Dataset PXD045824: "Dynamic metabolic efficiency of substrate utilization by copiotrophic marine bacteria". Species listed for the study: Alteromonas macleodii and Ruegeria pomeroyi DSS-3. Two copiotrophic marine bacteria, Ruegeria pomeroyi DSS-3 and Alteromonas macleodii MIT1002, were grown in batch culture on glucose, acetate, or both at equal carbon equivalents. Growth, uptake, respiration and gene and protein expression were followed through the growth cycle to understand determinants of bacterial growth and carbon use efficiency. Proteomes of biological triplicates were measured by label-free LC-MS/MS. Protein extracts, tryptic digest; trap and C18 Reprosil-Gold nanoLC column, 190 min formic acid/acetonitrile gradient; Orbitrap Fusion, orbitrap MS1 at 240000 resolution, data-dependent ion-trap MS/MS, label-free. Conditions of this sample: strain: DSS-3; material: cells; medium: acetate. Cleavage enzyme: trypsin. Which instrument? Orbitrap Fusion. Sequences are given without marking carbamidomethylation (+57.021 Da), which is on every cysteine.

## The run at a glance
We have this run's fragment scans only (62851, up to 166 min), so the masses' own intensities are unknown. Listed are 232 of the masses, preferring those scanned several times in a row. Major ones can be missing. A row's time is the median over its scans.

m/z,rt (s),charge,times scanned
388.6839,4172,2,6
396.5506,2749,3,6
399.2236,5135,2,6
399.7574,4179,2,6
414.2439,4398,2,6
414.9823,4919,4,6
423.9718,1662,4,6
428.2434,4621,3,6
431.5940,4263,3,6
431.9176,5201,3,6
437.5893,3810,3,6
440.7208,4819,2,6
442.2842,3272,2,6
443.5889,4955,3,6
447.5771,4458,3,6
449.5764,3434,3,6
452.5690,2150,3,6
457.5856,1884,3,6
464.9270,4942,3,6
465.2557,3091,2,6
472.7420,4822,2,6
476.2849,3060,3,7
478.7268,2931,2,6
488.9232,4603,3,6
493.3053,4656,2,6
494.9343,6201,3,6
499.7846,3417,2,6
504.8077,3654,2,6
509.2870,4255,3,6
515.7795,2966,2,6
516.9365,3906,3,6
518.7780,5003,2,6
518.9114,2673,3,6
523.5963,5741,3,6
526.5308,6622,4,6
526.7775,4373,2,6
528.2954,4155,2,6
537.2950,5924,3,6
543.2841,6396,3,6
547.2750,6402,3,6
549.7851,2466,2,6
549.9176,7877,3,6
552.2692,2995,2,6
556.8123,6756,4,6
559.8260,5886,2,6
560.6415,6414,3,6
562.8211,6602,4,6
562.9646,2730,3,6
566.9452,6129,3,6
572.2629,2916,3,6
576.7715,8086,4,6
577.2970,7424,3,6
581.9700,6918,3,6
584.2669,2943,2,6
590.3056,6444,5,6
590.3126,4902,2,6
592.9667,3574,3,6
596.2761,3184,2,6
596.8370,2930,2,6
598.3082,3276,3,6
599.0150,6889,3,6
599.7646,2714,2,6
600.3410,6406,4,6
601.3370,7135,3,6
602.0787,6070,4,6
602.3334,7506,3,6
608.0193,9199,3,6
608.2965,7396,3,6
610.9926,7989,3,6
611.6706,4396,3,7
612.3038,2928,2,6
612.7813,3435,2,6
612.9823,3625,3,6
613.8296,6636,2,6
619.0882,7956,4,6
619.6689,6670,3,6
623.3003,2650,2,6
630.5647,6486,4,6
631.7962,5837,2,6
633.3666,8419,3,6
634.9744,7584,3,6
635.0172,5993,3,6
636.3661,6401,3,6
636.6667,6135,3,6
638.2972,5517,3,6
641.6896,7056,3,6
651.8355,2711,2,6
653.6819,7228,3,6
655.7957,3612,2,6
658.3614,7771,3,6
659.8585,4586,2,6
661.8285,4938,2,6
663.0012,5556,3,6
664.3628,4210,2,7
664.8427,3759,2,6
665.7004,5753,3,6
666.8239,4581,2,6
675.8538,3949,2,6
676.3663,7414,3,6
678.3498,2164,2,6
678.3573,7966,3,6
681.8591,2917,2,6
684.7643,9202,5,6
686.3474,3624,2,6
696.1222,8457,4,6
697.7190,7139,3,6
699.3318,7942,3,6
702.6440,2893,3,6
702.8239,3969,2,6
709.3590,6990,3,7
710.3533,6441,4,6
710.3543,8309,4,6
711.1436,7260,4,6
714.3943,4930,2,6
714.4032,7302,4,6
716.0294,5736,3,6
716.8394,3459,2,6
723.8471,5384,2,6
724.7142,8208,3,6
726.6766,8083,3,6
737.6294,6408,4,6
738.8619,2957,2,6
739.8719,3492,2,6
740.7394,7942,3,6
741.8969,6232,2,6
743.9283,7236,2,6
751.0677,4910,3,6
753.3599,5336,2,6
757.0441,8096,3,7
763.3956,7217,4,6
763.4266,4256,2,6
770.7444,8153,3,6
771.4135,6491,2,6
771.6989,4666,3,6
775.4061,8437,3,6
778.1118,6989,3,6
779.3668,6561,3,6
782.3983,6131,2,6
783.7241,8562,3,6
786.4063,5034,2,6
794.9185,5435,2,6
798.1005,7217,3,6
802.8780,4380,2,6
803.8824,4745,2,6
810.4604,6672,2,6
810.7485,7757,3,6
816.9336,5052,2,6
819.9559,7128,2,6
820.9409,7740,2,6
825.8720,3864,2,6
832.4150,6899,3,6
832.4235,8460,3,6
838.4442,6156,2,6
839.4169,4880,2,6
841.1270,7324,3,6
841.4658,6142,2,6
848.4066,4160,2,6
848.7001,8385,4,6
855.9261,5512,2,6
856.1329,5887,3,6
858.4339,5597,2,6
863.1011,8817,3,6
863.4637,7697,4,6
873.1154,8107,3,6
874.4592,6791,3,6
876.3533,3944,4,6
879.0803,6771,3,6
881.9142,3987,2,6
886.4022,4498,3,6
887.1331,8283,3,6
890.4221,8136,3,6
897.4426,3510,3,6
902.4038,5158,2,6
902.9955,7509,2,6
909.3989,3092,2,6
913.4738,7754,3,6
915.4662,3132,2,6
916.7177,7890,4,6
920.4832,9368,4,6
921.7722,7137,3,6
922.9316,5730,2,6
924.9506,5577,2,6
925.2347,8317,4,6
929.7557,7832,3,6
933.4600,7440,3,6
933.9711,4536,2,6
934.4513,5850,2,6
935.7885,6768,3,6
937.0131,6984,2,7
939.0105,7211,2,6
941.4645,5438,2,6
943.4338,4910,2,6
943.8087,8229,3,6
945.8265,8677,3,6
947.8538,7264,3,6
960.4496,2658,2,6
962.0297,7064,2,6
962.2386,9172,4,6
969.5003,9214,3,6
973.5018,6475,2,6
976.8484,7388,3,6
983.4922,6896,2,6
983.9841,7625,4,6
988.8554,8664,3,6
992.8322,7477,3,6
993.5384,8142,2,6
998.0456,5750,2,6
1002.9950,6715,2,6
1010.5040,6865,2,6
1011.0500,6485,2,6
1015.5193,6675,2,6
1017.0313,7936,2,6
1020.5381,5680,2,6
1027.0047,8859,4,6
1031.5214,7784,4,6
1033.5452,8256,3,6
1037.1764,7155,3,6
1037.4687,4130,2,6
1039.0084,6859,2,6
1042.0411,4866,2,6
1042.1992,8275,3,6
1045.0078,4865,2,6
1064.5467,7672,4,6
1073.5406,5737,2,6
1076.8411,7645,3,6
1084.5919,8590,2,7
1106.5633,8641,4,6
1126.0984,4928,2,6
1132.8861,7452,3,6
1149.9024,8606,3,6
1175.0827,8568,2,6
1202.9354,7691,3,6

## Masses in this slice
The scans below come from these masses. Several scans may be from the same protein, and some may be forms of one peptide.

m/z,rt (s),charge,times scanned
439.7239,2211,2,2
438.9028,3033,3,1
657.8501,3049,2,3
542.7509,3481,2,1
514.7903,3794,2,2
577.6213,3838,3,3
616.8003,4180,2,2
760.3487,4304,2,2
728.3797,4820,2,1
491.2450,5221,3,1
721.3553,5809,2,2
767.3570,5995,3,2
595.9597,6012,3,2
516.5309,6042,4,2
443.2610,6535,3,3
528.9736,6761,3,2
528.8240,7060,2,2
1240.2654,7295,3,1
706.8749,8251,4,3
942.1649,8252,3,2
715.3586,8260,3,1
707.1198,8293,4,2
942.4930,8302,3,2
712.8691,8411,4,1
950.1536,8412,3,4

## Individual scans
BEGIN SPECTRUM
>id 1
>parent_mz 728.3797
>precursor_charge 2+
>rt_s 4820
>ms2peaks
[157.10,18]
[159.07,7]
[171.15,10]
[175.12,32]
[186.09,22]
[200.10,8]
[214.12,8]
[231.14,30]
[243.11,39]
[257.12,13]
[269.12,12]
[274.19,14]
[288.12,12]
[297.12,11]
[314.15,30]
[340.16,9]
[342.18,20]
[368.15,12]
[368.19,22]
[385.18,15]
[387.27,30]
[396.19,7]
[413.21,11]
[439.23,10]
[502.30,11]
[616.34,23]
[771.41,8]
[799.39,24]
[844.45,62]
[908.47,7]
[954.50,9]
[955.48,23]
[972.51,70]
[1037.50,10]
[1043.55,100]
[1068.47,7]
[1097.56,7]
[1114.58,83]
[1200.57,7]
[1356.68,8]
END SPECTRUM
Fragment annotation:
mz,ion
1043.55,y9
1114.58,y10
972.51,y8
844.45,y7
243.11,int. GGQ
175.12,y1
314.15,int. GGQA
387.27,y3
955.48,y8-NH3
616.34,y5
186.09,int. GQ
342.18,b4
157.10,b2
274.19,y2
257.12,int. GQA
413.21,b5
502.30,y4
954.50,y8-H2O
214.12,b3
200.10,int. QA
1356.68,y13
396.19,b5-NH3
1097.56,y10-NH3
Possible sequences:
1. VGGQAAQDLNDIVR (confident, 99%)
Source protein: Component of SufBCD complex (SPO2075, Q5LRQ0)

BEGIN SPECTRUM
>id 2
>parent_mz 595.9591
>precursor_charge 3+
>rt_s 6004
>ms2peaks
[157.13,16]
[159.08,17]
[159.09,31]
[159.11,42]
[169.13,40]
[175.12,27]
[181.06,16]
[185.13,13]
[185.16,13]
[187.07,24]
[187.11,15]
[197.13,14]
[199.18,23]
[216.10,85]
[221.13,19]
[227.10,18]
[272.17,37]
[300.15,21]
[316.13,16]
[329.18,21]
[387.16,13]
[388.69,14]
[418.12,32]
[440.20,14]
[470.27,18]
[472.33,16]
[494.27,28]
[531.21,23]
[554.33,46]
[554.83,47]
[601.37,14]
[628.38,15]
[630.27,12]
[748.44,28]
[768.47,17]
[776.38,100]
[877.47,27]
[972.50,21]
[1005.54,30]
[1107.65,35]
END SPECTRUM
Fragment annotation:
mz,ion
776.38,y6
418.12,int. PCC
159.09,Imm-W
187.07,b2
531.21,int. PCCI
972.50,y8
300.15,b3
159.08,a2
388.69,y6^2
387.16,int. WEA
630.27,int. PCCIV
Possible sequences:
1. DALWEAQPVPCCIVK (probable, 90%)
Source protein: Precorrin-8X methylmutase (cobH, Q5LPI3)
Probable co-eluting peptide: SQLVTFPELGLKPTPR, charge 3, m/z 595.01; its peaks: y1 175.12, b2 216.10, y2 272.17, b3 329.18, y4 470.27, y7 768.47, y10 1107.65

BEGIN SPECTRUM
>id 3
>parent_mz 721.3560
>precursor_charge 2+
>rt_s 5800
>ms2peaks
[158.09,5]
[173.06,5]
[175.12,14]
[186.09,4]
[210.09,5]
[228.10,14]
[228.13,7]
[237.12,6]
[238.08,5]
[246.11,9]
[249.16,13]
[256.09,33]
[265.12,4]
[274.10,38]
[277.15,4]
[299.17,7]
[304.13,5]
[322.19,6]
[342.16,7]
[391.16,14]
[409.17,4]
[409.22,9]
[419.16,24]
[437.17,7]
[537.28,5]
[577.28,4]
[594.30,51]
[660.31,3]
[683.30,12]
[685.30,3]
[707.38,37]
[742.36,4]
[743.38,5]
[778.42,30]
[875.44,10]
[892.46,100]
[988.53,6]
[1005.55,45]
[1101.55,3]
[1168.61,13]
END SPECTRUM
Fragment annotation:
mz,ion
892.46,y8
594.30,y5
1005.55,y9
274.10,b3
707.38,y6
256.09,b3-H2O
778.42,y7
419.16,b4-H2O
175.12,y1
1168.61,y10
249.16,int. YI-CO
875.44,y8-NH3
409.22,y3
246.11,a3
299.17,int. INA
228.13,int. IN
437.17,b4
237.12,int. TY-CO
988.53,y9-NH3
322.19,y2
537.28,y4
158.09,y1-NH3
173.06,b2
265.12,int. TY
409.17,a4
186.09,int. NA
277.15,int. YI
577.28,y5-NH3
Possible sequences:
1. DGTYINALGQSFR (confident, 99%)
Source protein: Glutamate--cysteine ligase (gshA, Q5LMD8)

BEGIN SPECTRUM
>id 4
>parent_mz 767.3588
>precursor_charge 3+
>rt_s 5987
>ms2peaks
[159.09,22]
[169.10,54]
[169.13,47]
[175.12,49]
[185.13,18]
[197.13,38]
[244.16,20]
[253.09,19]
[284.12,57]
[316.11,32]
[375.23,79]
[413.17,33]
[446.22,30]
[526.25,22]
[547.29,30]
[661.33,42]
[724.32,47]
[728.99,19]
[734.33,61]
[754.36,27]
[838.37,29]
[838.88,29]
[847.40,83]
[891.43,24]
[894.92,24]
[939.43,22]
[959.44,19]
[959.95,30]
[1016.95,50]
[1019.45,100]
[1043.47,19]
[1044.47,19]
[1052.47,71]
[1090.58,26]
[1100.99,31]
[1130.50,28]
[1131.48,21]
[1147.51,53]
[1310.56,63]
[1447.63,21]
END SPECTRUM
Fragment annotation:
mz,ion
1019.45,y9
847.40,y7
375.23,y3
1052.47,y18^2
1310.56,y11
734.33,y19^3
284.12,int. PAD
169.10,int. PA
1147.51,y10
1016.95,y17^2
175.12,y1
169.13,a2
724.32,y12^2
661.33,y6
197.13,b2
413.17,int. PADE
316.11,int. ADE
1100.99,y19^2
959.95,y16^2+i
838.37,y14^2
894.92,y15^2
159.09,Imm-W
526.25,int. PADEL
1447.63,y12
253.09,int. DH
959.44,y16^2
1043.47,y18-H2O^2
Possible sequences:
1. VPADELLDHYQGDWNGDLSR (confident, 99%)
Source protein: Glutamate--cysteine ligase (gshA, Q5LMD8)

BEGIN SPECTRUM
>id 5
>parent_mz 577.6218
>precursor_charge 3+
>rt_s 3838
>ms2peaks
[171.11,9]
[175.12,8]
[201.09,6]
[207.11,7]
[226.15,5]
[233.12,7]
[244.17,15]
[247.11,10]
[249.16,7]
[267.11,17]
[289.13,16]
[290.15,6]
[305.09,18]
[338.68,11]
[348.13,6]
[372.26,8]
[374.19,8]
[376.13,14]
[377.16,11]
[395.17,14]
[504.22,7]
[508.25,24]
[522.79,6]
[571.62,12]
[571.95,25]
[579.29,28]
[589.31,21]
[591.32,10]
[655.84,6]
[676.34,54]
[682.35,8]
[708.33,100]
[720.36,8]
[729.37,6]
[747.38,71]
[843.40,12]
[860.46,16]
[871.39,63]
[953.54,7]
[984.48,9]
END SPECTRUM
Fragment annotation:
mz,ion
708.33,b6
747.38,y7
871.39,b7
676.34,y6
579.29,b5
571.95,precursor-NH3^3
508.25,b4
589.31,y5
305.09,int. SGC
267.11,b2
860.46,y8
289.13,int. CK
244.17,y2
376.13,int. ASGC
395.17,b3
571.62,precursor-H2O^3
843.40,a7
377.16,b3-H2O
338.68,y6^2
984.48,b8
374.19,y7^2
372.26,y3
201.09,int. AE
290.15,b5^2
729.37,y7-H2O
226.15,y2-H2O
Possible sequences:
1. HEQLAEYLASGCKPK (confident, 99%)
Source protein: Glutamate--cysteine ligase (gshA, Q5LMD8)

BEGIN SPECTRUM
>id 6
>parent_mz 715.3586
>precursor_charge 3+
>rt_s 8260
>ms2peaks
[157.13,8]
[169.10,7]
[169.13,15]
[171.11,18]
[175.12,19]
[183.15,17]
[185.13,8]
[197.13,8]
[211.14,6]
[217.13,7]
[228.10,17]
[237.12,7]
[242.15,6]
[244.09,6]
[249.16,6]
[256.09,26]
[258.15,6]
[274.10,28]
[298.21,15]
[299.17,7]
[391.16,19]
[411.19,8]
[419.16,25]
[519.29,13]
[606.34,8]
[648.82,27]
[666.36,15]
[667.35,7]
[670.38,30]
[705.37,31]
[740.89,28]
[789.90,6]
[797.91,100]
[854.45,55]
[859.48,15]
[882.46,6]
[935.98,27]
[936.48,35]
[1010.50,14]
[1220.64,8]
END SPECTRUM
Fragment annotation:
mz,ion
797.91,y14^2
854.45,y15^2
936.48,y16^2+i
705.37,y12^2
274.10,b3
740.89,y13^2
935.98,y16^2
648.82,y11^2
256.09,b3-H2O
419.16,b4-H2O
175.12,y1
171.11,int. LG
185.13,int. AL
606.34,y5
157.13,int. AL-CO
299.17,int. INA
242.15,int. ALG
Possible sequences:
1. DGTYINALGQSFRDFLNGR (probable, 90%)
Source protein: Glutamate--cysteine ligase (gshA, Q5LMD8)

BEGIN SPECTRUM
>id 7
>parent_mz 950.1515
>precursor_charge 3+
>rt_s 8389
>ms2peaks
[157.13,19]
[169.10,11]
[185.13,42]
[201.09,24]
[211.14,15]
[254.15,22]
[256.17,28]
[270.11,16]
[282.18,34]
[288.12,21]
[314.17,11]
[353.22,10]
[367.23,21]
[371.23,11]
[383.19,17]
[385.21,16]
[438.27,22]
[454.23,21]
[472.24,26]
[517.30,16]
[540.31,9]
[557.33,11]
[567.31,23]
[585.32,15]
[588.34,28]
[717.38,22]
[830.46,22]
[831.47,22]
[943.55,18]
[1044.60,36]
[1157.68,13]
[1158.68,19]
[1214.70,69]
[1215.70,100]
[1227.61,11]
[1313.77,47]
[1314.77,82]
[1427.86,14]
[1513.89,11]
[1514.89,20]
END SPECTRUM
Fragment annotation:
mz,ion
282.18,b3
472.24,y4
211.14,b2
1227.61,y22^2
Possible sequences:
1. LPALPGETPTLSDWADHLTTLFPEAR (possible, 60%)
Source protein: Glutamate--cysteine ligase (gshA, Q5LMD8), if the peptide is right
Probable co-eluting peptide: ALAESIVGLTLLEAQELK, charge 2, m/z 949.55; its peaks: b2 185.13, b3 256.17, b4 385.21, y4 517.30, b6 585.32, y5 588.34, y6 717.38, y7 830.46, y8 943.55, y9 1044.60, y10 1157.68, y11 1214.70, y12 1313.77, y14 1513.89

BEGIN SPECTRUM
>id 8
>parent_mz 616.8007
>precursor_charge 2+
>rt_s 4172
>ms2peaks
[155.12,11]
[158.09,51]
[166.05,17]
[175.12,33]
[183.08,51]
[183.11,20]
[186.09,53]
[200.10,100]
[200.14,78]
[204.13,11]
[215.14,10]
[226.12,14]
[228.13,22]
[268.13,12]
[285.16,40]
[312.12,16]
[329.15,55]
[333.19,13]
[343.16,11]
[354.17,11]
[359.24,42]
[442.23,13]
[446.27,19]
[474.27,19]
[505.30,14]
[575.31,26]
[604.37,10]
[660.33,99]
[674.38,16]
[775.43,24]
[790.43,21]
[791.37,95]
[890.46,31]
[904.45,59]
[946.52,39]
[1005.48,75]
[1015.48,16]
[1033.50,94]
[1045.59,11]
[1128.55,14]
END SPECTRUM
Fragment annotation:
mz,ion
200.10,b2
660.33,y6
791.37,y7
1033.50,y9
904.45,y8
329.15,b3
183.08,b2-NH3
158.09,y1-NH3
359.24,y3
175.12,y1
474.27,y4
312.12,b3-NH3
1015.48,y9-H2O
442.23,b4
Possible sequences:
1. AQELMGEDLAR (confident, 99%)
Source protein: Component of SufBCD complex (SPO2075, Q5LRQ0)

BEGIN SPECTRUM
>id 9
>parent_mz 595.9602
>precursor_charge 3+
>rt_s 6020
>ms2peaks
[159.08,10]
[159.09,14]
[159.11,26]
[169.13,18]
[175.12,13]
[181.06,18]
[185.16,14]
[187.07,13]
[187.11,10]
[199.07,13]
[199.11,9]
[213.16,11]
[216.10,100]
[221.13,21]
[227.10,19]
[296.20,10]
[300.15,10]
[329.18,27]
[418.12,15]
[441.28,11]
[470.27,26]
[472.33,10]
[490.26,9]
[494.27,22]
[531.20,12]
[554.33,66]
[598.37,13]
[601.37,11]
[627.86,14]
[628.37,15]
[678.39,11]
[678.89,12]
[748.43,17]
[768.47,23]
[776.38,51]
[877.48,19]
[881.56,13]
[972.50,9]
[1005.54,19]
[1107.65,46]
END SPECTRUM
Same precursor as scan 2 and at about the same time. Recurring here: scan 2's b2, b3, y6 and y8.
Fragment annotation:
mz,ion
776.38,y6
159.09,Imm-W
187.07,b2
159.08,a2
300.15,b3
972.50,y8
Possible sequences:
1. DALWEAQPVPCCIVK (probable, 90%)
Source protein: Precorrin-8X methylmutase (cobH, Q5LPI3)
Probable co-eluting peptide: SQLVTFPELGLKPTPR, charge 3, m/z 595.01; its peaks: y1 175.12, b2 216.10, b3 329.18, y4 470.27, y5 598.37, y7 768.47, y8 881.56, y10 1107.65

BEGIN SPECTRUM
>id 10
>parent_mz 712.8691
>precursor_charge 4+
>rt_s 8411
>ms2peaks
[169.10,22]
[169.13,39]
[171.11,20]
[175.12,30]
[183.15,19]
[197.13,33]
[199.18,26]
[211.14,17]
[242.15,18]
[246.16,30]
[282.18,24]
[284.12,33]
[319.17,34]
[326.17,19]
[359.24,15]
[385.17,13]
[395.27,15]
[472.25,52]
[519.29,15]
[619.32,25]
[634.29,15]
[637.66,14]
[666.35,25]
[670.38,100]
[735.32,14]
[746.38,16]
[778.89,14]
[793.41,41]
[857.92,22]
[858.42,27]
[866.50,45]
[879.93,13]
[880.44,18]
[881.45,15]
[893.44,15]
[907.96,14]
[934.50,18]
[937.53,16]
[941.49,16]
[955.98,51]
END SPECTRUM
Fragment annotation:
mz,ion
472.25,y4
284.12,int. PGE
175.12,y1
246.16,y2
619.32,y5
282.18,b3
183.15,a2
934.50,y8
880.44,y15^2+i
211.14,b2
395.27,b4
778.89,y13^2
385.17,int. PGET
879.93,y15^2
Possible sequences:
1. LPALPGETPTLSDWADHLTTLFPEAR (probable, 90%)
Source protein: Glutamate--cysteine ligase (gshA, Q5LMD8)
Probable co-eluting peptide: VAALLSGDVDFIAPVPPTDLK, charge 3, m/z 713.40; its peaks: b2 171.11, b3 242.15, y6 670.38, y8 866.50, y9 937.53, b10 941.49

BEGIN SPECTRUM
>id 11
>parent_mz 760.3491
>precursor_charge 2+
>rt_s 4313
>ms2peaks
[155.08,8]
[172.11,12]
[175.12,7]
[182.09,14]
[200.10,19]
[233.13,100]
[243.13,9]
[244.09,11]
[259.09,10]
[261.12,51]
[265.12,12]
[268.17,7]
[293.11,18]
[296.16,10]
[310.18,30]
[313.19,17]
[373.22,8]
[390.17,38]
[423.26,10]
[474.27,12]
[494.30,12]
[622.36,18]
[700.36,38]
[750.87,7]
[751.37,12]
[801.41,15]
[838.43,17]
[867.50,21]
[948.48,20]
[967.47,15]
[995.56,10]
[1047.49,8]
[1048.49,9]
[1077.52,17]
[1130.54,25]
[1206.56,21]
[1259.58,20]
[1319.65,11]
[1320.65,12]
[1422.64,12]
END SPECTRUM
Fragment annotation:
mz,ion
233.13,a2
261.12,b2
390.17,b3
310.18,y2
1130.54,y10
1259.58,y11
622.36,y6
293.11,int. YE
838.43,y8
967.47,y9
1422.64,y12
265.12,int. YE-CO
494.30,y4
244.09,int. DGA
423.26,y3
Possible sequences:
1. PYEYETDGAAIYK (confident, 99%)
Source protein: Precorrin-8X methylmutase (cobH, Q5LPI3)
Probable co-eluting peptide: QAIEEFTPETPTR, charge 2, m/z 759.87; its peaks: y1 175.12, b2 200.10, b3 313.19, y3 373.22, y4 474.27, y6 700.36, y7 801.41, y8 948.48, y9 1077.52, y10 1206.56, y11 1319.65

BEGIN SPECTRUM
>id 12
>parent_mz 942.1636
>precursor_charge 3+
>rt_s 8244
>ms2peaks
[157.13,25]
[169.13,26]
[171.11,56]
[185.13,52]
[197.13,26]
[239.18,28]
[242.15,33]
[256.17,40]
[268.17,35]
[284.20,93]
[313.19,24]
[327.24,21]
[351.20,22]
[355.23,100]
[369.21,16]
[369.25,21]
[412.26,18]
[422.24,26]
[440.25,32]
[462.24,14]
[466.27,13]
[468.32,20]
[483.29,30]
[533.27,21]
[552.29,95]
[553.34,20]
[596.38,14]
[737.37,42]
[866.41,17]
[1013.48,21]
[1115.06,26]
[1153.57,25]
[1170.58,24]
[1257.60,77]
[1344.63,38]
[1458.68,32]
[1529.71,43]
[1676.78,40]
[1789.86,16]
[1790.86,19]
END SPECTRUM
Fragment annotation:
mz,ion
355.23,b4
552.29,y5
284.20,b3
1257.60,y11
171.11,b2
185.13,int. AI
1529.71,y14
737.37,y7
256.17,int. AIA
1676.78,y15
1344.63,y12
268.17,int. PVA
242.15,int. LQ
440.25,int. PVATA
1458.68,y13
1115.06,y21^2
197.13,int. PV
169.13,int. PV-CO
157.13,int. AI-CO
313.19,int. ALQ
1170.58,y22-NH3^2
327.24,a4
1013.48,y9
369.25,int. AIAL
553.34,int. PVATAL
468.32,b5
1790.86,y16+i
866.41,y8
369.21,int. PVAT
1789.86,y16
596.38,b6
Possible sequences:
1. VAIALQPVATALFANSPFFEGQPNGHK (confident, 99%)
Source protein: Glutamate--cysteine ligase (gshA, Q5LMD8)

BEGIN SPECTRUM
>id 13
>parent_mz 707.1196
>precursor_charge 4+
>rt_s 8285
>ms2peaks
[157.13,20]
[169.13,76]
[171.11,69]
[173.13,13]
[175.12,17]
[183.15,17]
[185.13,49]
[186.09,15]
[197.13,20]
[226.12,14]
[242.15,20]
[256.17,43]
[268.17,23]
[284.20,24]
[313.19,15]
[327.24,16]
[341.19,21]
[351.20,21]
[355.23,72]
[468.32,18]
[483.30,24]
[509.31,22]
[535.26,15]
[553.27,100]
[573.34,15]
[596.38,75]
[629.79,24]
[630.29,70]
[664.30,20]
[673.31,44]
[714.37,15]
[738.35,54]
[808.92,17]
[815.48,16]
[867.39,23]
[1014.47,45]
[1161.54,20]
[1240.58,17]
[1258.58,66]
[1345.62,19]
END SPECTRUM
Against scan 12, this peptide measures about 0.98 Da heavier. Shared peaks include that scan's b2, b3, b4, b5 and b6. Shifted by that mass: that scan's y5 to 553.27, y7 to 738.35, y8 to 867.39, y9 to 1014.47, y11 to 1258.58.
Fragment annotation:
mz,ion
553.27,y5
169.13,int. PV-CO
596.38,b6
355.23,b4
171.11,b2
1258.58,y11
738.35,y7
185.13,int. AI
1014.47,y9
673.31,y12^2
256.17,int. AIA
284.20,b3
629.79,y11^2
867.39,y8
268.17,int. PVA
341.19,y3
197.13,int. PV
664.30,y6-NH3
242.15,int. LQ
1161.54,y10
157.13,int. AI-CO
1345.62,y12
468.32,b5
1240.58,y11-H2O
327.24,a4
313.19,int. ALQ
186.09,int. AN
226.12,int. QP
Possible sequences:
1. VAIALQPVATALFANSPFFEGQPN[+0.9840]GHK (confident, 98%)
Source protein: Glutamate--cysteine ligase (gshA, Q5LMD8)

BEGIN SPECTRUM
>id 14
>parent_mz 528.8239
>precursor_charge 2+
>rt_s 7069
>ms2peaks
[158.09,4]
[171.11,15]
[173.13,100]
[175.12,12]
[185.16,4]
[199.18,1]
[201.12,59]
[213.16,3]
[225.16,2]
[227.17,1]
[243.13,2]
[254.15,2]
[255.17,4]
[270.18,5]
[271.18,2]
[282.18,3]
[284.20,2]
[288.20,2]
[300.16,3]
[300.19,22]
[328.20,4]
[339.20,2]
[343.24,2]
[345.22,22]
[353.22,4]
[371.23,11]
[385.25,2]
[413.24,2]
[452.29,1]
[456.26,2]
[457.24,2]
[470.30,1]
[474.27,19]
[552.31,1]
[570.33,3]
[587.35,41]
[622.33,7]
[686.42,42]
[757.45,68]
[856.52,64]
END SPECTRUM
Fragment annotation:
mz,ion
173.13,a2
757.45,y7
856.52,y8
201.12,b2
686.42,y6
587.35,y5
300.19,b3
345.22,y3
474.27,y4
171.11,int. VA
175.12,y1
371.23,b4
270.18,int. VAV
328.20,y3-NH3
353.22,b4-H2O
185.16,int. IV-CO
158.09,y1-NH3
213.16,int. IV
300.16,int. LEG
570.33,y5-NH3
282.18,b3-H2O
284.20,int. IVA
457.24,y4-NH3
243.13,int. LE
413.24,int. AVLE
271.18,y2-NH3
343.24,a4
288.20,y2
456.26,y4-H2O
452.29,b5-H2O
470.30,b5
Possible sequences:
1. SIVAVLEGLR (confident, 99%)
Source protein: Glutamate--cysteine ligase (gshA, Q5LMD8)

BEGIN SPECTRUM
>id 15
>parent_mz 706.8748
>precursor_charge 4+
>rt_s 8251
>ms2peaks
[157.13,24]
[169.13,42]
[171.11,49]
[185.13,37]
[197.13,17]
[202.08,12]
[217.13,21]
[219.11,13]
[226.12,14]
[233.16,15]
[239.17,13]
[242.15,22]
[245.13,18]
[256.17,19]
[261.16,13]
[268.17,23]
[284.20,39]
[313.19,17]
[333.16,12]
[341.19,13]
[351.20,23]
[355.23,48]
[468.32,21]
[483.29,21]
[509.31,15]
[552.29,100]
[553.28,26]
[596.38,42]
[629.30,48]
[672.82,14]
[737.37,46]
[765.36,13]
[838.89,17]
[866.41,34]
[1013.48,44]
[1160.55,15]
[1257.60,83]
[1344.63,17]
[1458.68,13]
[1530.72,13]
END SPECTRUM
Same neutral mass as scan 12, in a different charge state and at about the same time. Recurring here: scan 12's b6, y5, y7, y8, y9, y11, y12 and y13.
Fragment annotation:
mz,ion
552.29,y5
1257.60,y11
171.11,b2
355.23,b4
629.30,y11^2
737.37,y7
1013.48,y9
169.13,int. PV-CO
596.38,b6
284.20,b3
185.13,int. AI
866.41,y8
157.13,int. AI-CO
268.17,int. PVA
242.15,int. LQ
468.32,b5
217.13,int. PF-CO
256.17,int. AIA
245.13,int. PF
197.13,int. PV
838.89,y15^2
1344.63,y12
313.19,int. ALQ
1160.55,y10
233.16,int. LF-CO
226.12,int. QP
672.82,y12^2
261.16,int. LF
765.36,y14^2
1458.68,y13
219.11,int. FA
341.19,y3
333.16,int. FAN
202.08,int. NS
Possible sequences:
1. VAIALQPVATALFANSPFFEGQPNGHK (confident, 99%)
Source protein: Glutamate--cysteine ligase (gshA, Q5LMD8)

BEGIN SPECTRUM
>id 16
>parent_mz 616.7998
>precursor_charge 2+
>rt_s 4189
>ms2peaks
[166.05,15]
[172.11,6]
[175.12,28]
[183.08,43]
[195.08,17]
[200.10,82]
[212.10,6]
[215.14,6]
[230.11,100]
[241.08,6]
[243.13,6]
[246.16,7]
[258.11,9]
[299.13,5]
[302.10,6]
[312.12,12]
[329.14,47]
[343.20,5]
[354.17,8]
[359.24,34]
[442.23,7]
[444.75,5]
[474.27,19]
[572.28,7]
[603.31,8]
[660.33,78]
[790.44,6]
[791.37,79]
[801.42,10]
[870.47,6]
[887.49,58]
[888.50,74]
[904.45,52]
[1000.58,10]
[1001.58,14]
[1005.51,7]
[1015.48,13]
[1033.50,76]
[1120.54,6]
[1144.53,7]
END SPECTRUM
The same precursor as scan 8 and at about the same time. The peaks in common include that scan's b4, y1, y3, y4, y6, y7, y8 and y9.
Fragment annotation:
mz,ion
200.10,b2
791.37,y7
660.33,y6
1033.50,y9
904.45,y8
329.14,b3
183.08,b2-NH3
359.24,y3
175.12,y1
474.27,y4
1015.48,y9-H2O
312.12,b3-NH3
258.11,int. QE
603.31,y5
442.23,b4
1144.53,y10-NH3
246.16,y2
572.28,y10-H2O^2
215.14,int. EL-CO
172.11,a2
302.10,int. GED
243.13,int. EL
Possible sequences:
1. AQELMGEDLAR (confident, 99%)
Source protein: Component of SufBCD complex (SPO2075, Q5LRQ0)
Probable co-eluting peptide: TQIPSNVLTTR, charge 2, m/z 615.34; its peaks: b2 230.11, b3 343.20, y7 790.44, y8 887.49, y9 1000.58

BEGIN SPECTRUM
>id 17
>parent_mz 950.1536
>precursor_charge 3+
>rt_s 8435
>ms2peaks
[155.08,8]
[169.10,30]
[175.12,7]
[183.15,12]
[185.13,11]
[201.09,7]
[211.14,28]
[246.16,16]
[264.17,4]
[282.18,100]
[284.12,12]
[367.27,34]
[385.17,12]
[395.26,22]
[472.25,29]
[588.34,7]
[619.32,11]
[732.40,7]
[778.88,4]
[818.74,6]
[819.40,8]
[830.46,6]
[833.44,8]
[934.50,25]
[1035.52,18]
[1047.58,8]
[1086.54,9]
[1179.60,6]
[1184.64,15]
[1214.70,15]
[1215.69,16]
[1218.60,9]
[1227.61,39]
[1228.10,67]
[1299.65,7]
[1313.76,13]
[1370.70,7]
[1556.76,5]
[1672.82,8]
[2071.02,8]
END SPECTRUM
Same neutral mass as scan 10, in a different charge state and at about the same time. Shared peaks include scan 10's b2, b3, b4, y1, y2, y4, y5 and y8.
Fragment annotation:
mz,ion
282.18,b3
367.27,a4
169.10,int. PA
472.25,y4
211.14,b2
934.50,y8
395.26,b4
1035.52,y18^2
246.16,y2
1184.64,y10
284.12,int. PGE
183.15,a2
385.17,int. PGET
619.32,y5
185.13,int. AL
1218.60,y22-H2O^2
833.44,y7
155.08,int. PG
1047.58,y9
175.12,y1
732.40,y6
201.09,int. EA
1370.70,y12
264.17,b3-H2O
Possible sequences:
1. LPALPGETPTLSDWADHLTTLFPEAR (confident, 99%)
Source protein: Glutamate--cysteine ligase (gshA, Q5LMD8)

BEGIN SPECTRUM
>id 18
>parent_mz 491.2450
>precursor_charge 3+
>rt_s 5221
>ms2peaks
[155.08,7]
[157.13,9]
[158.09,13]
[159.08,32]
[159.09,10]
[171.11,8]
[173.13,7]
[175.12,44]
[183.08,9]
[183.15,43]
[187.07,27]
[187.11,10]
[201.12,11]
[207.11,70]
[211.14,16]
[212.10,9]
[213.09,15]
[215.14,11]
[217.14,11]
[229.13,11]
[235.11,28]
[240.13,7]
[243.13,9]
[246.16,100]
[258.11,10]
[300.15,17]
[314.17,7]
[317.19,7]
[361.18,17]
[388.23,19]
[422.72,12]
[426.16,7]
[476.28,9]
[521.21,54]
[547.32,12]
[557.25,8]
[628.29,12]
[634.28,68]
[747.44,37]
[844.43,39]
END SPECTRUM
Fragment annotation:
mz,ion
246.16,y2
521.21,y4
175.12,y1
183.15,int. PI-CO
844.43,y7
159.08,a2
187.07,b2
300.15,b3
361.18,y3
211.14,int. PI
158.09,y1-NH3
422.72,y7^2
628.29,b7
229.13,y2-NH3
215.14,int. LE-CO
258.11,int. EAG
243.13,int. LE
557.25,b6
314.17,int. ALE
Possible sequences:
1. DALEAGAPILCDAR (confident, 99%)
Source protein: Precorrin-8X methylmutase (cobH, Q5LPI3)

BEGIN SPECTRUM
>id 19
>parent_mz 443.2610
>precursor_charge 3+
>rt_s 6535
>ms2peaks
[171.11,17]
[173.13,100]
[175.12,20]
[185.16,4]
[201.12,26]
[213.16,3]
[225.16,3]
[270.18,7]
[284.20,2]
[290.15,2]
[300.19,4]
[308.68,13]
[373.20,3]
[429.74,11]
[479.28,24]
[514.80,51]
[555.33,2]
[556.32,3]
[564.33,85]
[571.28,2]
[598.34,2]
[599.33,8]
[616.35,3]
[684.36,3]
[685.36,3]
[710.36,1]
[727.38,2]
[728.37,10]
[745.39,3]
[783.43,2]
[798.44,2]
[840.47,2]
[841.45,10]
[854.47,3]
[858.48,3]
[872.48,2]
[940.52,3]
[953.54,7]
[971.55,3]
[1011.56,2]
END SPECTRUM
Compared with scan 14, this peptide measures about 271.13 Da heavier. Shared peaks include that scan's b2, b3 and y1. Shifted by that mass: scan 14's y3 to 616.35 (y5 here), y4 to 745.39 (y6 here), y5 to 858.48 (y7 here).
Fragment annotation:
mz,ion
173.13,a2
564.33,y10^2
514.80,y9^2
201.12,b2
479.28,y8^2
175.12,y1
171.11,int. VA
308.68,y5^2
429.74,y7^2
728.37,y6-NH3
841.45,y7-NH3
599.33,y5-NH3
270.18,int. VAV
185.16,int. IV-CO
300.19,b3
373.20,y6^2
616.35,y5
858.48,y7
745.39,y6
940.52,y8-NH3
213.16,int. IV
290.15,y2
1011.56,y9-NH3
727.38,y6-H2O
840.47,y7-H2O
598.34,y5-H2O
284.20,int. IVA
555.33,y10-H2O^2
Possible sequences:
1. SIVAVLEGLRDR (confident, 99%)
Source protein: Glutamate--cysteine ligase (gshA, Q5LMD8)

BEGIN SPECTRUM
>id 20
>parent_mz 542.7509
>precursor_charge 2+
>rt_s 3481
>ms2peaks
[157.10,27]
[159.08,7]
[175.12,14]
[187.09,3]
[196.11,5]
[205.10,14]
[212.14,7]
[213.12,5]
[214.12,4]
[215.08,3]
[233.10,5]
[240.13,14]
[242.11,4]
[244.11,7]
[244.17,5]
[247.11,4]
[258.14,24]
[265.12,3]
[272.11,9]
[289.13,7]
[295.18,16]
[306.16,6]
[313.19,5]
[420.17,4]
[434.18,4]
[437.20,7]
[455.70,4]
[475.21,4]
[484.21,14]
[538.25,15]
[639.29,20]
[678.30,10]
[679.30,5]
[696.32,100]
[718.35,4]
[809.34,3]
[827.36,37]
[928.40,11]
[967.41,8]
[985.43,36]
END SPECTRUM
Fragment annotation:
mz,ion
696.32,y6
827.36,y7
985.43,y9
157.10,b2
258.14,b3
639.29,y5
538.25,y4
484.21,y9-H2O^2
205.10,int. TM-CO
175.12,y1
240.13,b3-H2O
928.40,y8
678.30,y6-H2O
967.41,y9-H2O
159.08,int. GT
289.13,y2-NH3
437.20,y3
306.16,y2
233.10,int. TM
455.70,y8-H2O^2
420.17,y3-NH3
809.34,y7-H2O
215.08,int. TM-H2O
Possible sequences:
1. VGTMGTTMMR (confident, 99%)
Source protein: Glutamate--cysteine ligase (gshA, Q5LMD8)

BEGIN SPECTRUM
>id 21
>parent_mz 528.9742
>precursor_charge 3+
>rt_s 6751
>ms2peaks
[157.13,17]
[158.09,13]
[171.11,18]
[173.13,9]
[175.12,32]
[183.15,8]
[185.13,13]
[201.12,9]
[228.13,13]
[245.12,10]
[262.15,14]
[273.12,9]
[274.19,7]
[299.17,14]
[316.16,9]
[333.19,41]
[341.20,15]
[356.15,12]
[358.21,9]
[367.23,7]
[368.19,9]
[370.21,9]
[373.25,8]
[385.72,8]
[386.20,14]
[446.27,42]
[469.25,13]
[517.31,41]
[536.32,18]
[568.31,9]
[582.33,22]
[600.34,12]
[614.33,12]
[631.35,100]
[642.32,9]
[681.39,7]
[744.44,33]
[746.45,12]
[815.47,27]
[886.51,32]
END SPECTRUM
Fragment annotation:
mz,ion
631.35,y6
446.27,y4
517.31,y5
333.19,y3
744.44,y7
175.12,y1
886.51,y9
815.47,y8
582.33,b7-H2O
171.11,b2
157.13,int. AI-CO
299.17,int. AIN
386.20,b5
262.15,y2
228.13,b3
158.09,y1-NH3
185.13,int. AI
614.33,y6-NH3
600.34,b7
245.12,y2-NH3
273.12,int. GGSA
173.13,int. TV-CO
368.19,b5-H2O
316.16,y3-NH3
370.21,int. AAIN
358.21,a5
201.12,int. TV
681.39,b8-H2O
Possible sequences:
1. LGGSAITVAAINAIASR (confident, 99%)
Source protein: Precorrin-8X methylmutase (cobH, Q5LPI3)

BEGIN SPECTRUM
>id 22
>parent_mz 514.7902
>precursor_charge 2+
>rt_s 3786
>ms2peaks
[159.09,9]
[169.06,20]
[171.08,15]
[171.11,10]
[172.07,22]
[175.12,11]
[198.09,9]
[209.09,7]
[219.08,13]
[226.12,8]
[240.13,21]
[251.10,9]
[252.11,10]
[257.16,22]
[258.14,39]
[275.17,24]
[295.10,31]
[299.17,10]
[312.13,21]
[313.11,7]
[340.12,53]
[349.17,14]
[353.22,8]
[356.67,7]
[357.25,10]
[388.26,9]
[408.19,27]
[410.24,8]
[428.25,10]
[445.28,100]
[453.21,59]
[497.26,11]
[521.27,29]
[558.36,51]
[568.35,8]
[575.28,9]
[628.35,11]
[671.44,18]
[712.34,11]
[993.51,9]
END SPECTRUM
Fragment annotation:
mz,ion
445.28,y4
453.21,b5-H2O
340.12,b4-H2O
558.36,y5
258.14,y2-NH3
275.17,y2
257.16,y2-H2O
172.07,int. GN
169.06,b2-H2O
671.44,y6
299.17,int. GLQ
428.25,y4-NH3
171.11,int. IG
388.26,y3
Possible sequences:
1. EGGNLIGLQK (confident, 99%)
Source protein: Glutamate--cysteine ligase (gshA, Q5LMD8)

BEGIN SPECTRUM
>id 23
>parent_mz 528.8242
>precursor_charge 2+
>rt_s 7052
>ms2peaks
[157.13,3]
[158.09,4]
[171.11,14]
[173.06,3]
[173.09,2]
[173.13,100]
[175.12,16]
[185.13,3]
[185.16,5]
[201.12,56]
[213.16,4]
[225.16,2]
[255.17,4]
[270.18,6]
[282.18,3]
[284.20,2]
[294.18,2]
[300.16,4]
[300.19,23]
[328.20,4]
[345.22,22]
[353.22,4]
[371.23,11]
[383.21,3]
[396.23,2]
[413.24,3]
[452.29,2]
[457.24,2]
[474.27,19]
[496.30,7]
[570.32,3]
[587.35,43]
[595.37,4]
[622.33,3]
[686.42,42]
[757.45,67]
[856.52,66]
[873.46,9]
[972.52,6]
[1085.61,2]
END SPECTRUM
The same precursor as scan 14 and at about the same time. Shared peaks include scan 14's b4, y1, y3, y4, y5, y6, y7 and y8.
Fragment annotation:
mz,ion
173.13,a2
757.45,y7
856.52,y8
201.12,b2
587.35,y5
686.42,y6
300.19,b3
345.22,y3
474.27,y4
175.12,y1
171.11,int. VA
371.23,b4
270.18,int. VAV
185.16,int. IV-CO
213.16,int. IV
158.09,y1-NH3
353.22,b4-H2O
328.20,y3-NH3
300.16,int. LEG
570.32,y5-NH3
282.18,b3-H2O
413.24,int. AVLE
284.20,int. IVA
457.24,y4-NH3
294.18,y5^2
452.29,b5-H2O
Possible sequences:
1. SIVAVLEGLR (confident, 99%)
Source protein: Glutamate--cysteine ligase (gshA, Q5LMD8)

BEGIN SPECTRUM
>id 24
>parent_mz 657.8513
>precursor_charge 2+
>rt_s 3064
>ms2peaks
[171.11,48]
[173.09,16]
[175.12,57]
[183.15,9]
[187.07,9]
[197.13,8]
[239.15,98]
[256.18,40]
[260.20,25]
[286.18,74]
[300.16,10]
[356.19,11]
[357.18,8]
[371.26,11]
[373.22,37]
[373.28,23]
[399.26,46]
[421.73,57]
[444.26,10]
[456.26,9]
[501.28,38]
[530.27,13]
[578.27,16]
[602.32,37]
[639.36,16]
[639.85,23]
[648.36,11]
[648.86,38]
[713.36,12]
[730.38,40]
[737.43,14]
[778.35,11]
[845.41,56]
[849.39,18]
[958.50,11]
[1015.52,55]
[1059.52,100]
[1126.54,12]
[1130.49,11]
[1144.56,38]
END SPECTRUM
Fragment annotation:
mz,ion
1059.52,y10
239.15,b2-NH3
175.12,y1
256.18,b2
849.39,y8
578.27,y5
737.43,b7
530.27,y10^2
778.35,y7
Possible sequences:
1. VRPLAAEMGNTR (probable, 90%)
Source protein: Precorrin-8X methylmutase (cobH, Q5LPI3)
Probable co-eluting peptide: AVEGLDQTGAPTR, charge 2, m/z 657.83; its peaks: b2 171.11, b3 300.16, b4 357.18, y3 373.22, y4 444.26, y5 501.28, y6 602.32, y7 730.38, y8 845.41, y9 958.50, y10 1015.52, y11 1144.56

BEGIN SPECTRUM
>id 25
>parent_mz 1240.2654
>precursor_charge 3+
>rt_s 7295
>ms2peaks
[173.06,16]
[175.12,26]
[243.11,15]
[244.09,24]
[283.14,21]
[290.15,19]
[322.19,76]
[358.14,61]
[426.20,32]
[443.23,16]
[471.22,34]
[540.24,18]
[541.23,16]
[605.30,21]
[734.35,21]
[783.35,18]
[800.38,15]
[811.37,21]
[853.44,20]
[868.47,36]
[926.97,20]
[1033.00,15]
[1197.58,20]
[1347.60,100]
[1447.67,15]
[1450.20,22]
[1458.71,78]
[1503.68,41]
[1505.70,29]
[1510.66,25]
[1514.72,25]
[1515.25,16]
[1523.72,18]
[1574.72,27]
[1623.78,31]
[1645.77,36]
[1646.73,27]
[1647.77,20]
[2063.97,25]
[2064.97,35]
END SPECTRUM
Fragment annotation:
mz,ion
1458.71,y27^2
358.14,b4
868.47,y7
2064.97,y17+i
471.22,b5
175.12,y1
1514.72,y28-NH3^2
1510.66,y12
2063.97,y17
244.09,b3
1450.20,y27-NH3^2
283.14,int. PGGA
783.35,b8-NH3
540.24,b6-H2O
443.23,a5
541.23,b6-NH3
173.06,b2
800.38,b8
243.11,int. GAN
Possible sequences:
1. DGANISLEPGGALELSGAPLETIHETCDEVNTHLR picked at isotope +3 (probable, 85%)
Source protein: Glutamate--cysteine ligase (gshA, Q5LMD8)

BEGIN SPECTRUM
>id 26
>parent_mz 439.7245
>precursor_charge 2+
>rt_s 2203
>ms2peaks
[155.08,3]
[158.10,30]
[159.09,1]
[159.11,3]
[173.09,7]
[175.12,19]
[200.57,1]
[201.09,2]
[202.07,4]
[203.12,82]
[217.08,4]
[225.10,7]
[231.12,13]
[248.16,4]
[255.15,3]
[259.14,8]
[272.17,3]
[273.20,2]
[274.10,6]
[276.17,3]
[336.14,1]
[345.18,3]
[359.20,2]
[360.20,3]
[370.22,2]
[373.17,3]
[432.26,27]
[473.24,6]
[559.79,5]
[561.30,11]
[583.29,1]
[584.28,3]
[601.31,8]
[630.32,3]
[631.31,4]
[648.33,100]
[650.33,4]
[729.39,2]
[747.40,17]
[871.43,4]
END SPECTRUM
Fragment annotation:
mz,ion
648.33,y6
203.12,a2
432.26,y4
175.12,y1
747.40,y7
231.12,b2
561.30,y5
259.14,y2-NH3
274.10,int. SEG
217.08,int. SE
631.31,y6-NH3
276.17,y2
373.17,int. VSEG
630.32,y6-H2O
729.39,y7-H2O
Possible sequences:
1. MVSEGVTR (confident, 99%)
Source protein: Precorrin-8X methylmutase (cobH, Q5LPI3)

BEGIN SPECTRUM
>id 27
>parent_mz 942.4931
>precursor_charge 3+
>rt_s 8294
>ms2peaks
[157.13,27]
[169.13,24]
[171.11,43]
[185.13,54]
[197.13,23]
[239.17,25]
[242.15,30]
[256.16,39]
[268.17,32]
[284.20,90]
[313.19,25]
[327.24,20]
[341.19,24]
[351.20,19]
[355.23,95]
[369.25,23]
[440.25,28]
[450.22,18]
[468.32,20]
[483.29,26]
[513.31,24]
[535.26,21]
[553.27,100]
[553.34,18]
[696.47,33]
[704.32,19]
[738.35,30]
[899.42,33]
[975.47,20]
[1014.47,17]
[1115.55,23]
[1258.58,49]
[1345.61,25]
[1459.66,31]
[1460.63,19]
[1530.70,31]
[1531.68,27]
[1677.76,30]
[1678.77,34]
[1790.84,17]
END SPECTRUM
The same neutral mass as scan 13, at another charge and at about the same time. The peaks in common include scan 13's b3, b4, b5, y3, y5, y7, y11 and y12.
Fragment annotation:
mz,ion
553.27,y5
355.23,b4
284.20,b3
185.13,int. AI
1258.58,y11
171.11,b2
256.16,int. AIA
1678.77,y15+i
268.17,int. PVA
1459.66,y13
1530.70,y14
242.15,int. LQ
1677.76,y15
738.35,y7
440.25,int. PVATA
157.13,int. AI-CO
313.19,int. ALQ
1345.61,y12
169.13,int. PV-CO
341.19,y3
1115.55,y21^2
197.13,int. PV
369.25,int. AIAL
327.24,a4
468.32,b5
553.34,int. PVATAL
1790.84,y16
Possible sequences:
1. VAIALQPVATALFANSPFFEGQPN[+0.9840]GHK (confident, 98%)
Source protein: Glutamate--cysteine ligase (gshA, Q5LMD8)

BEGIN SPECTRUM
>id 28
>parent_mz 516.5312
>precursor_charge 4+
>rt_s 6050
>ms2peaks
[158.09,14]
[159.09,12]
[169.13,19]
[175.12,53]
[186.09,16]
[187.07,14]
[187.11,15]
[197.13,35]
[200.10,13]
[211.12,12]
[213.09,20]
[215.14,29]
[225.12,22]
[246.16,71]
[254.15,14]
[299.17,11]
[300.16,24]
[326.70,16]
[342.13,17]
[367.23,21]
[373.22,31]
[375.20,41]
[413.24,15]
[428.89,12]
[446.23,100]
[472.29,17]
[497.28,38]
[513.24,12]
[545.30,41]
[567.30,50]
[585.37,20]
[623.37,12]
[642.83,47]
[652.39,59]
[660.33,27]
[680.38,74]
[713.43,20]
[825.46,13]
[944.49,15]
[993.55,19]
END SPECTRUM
Fragment annotation:
mz,ion
680.38,b8
652.39,a8
567.30,b7
642.83,y11^2
367.23,int. GLVP
342.13,int. PDE
186.09,int. GAG
413.24,y7-NH3^2
825.46,y7-NH3
211.12,b2-NH3
428.89,y11^3
299.17,int. LNA
Possible sequences:
1. ARPGAGGLVPDETHFLNALK (possible, 60%)
Source protein: Glutamate--cysteine ligase (gshA, Q5LMD8), if the peptide is right

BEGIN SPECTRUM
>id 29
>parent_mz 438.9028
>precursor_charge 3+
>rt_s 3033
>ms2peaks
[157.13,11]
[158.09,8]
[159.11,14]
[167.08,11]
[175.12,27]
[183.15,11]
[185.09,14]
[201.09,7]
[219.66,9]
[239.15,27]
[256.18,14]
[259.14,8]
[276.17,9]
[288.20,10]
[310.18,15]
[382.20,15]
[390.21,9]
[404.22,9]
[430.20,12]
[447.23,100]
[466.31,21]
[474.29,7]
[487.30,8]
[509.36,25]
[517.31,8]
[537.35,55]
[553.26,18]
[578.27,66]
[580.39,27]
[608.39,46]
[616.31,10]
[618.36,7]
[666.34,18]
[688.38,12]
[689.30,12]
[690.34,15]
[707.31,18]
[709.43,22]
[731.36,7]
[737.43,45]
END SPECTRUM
The same neutral mass as scan 24, in a different charge state. The peaks in common include scan 24's b2, b7, y1 and y5.
Fragment annotation:
mz,ion
447.23,y4
578.27,y5
537.35,b5
608.39,b6
737.43,b7
239.15,b2-NH3
580.39,a6
175.12,y1
509.36,a5
709.43,a7
466.31,b4
707.31,y6
256.18,b2
430.20,y4-NH3
276.17,y2
390.21,y3
259.14,y2-NH3
158.09,y1-NH3
201.09,int. AE
Possible sequences:
1. VRPLAAEMGNTR (confident, 99%)
Source protein: Precorrin-8X methylmutase (cobH, Q5LPI3)

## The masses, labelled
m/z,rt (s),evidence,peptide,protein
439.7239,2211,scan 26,MVSEGVTR,cobH
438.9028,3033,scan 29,VRPLAAEMGNTR,cobH
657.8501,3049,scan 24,VRPLAAEMGNTR,cobH
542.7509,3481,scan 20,VGTMGTTMMR,gshA
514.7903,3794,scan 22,EGGNLIGLQK,gshA
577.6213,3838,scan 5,HEQLAEYLASGCKPK,gshA
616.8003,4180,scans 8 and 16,AQELMGEDLAR,Component of SufBCD complex (Q5LRQ0)
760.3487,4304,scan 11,PYEYETDGAAIYK,cobH
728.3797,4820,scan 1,VGGQAAQDLNDIVR,Component of SufBCD complex (Q5LRQ0)
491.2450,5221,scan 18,DALEAGAPILCDAR,cobH
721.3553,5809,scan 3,DGTYINALGQSFR,gshA
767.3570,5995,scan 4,VPADELLDHYQGDWNGDLSR,gshA
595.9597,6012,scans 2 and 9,DALWEAQPVPCCIVK,cobH
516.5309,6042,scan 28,ARPGAGGLVPDETHFLNALK (uncertain),"gshA, if the peptide is right"
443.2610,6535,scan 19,SIVAVLEGLRDR,gshA
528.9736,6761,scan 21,LGGSAITVAAINAIASR,cobH
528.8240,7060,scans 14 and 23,SIVAVLEGLR,gshA
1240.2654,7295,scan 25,DGANISLEPGGALELSGAPLETIHETCDEVNTHLR picked at isotope +3,gshA
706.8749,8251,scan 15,VAIALQPVATALFANSPFFEGQPNGHK,gshA
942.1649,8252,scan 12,VAIALQPVATALFANSPFFEGQPNGHK,gshA
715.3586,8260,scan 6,DGTYINALGQSFRDFLNGR,gshA
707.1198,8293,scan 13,VAIALQPVATALFANSPFFEGQPN[+0.9840]GHK,gshA
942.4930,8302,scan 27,VAIALQPVATALFANSPFFEGQPN[+0.9840]GHK,gshA
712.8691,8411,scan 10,LPALPGETPTLSDWADHLTTLFPEAR,gshA
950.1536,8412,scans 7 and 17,LPALPGETPTLSDWADHLTTLFPEAR,gshA

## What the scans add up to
- Scans 1, 8 and 16: 2 peptides of Component of SufBCD complex (SPO2075, Q5LRQ0). These scans cover residues 50-63 and 129-139 of its 174 residues.
- Scans 2, 9, 11, 18, 21, 24, 26 and 29: 6 peptides of Precorrin-8X methylmutase (cobH, Q5LPI3). These scans cover residues 2-14, 65-86, 104-115, 174-188 and 191-207 of its 209 residues.
- Scans 3, 4, 5, 6, 10, 12, 13, 14, 15, 17, 19, 20, 22, 23, 25 and 27: 11 peptides of Glutamate--cysteine ligase (gshA, Q5LMD8). These scans cover residues 14-28, 57-68, 76-120, 165-174, 197-223, 269-313 and 430-449 of its 456 residues. Scans 7 and 28 may belong here too.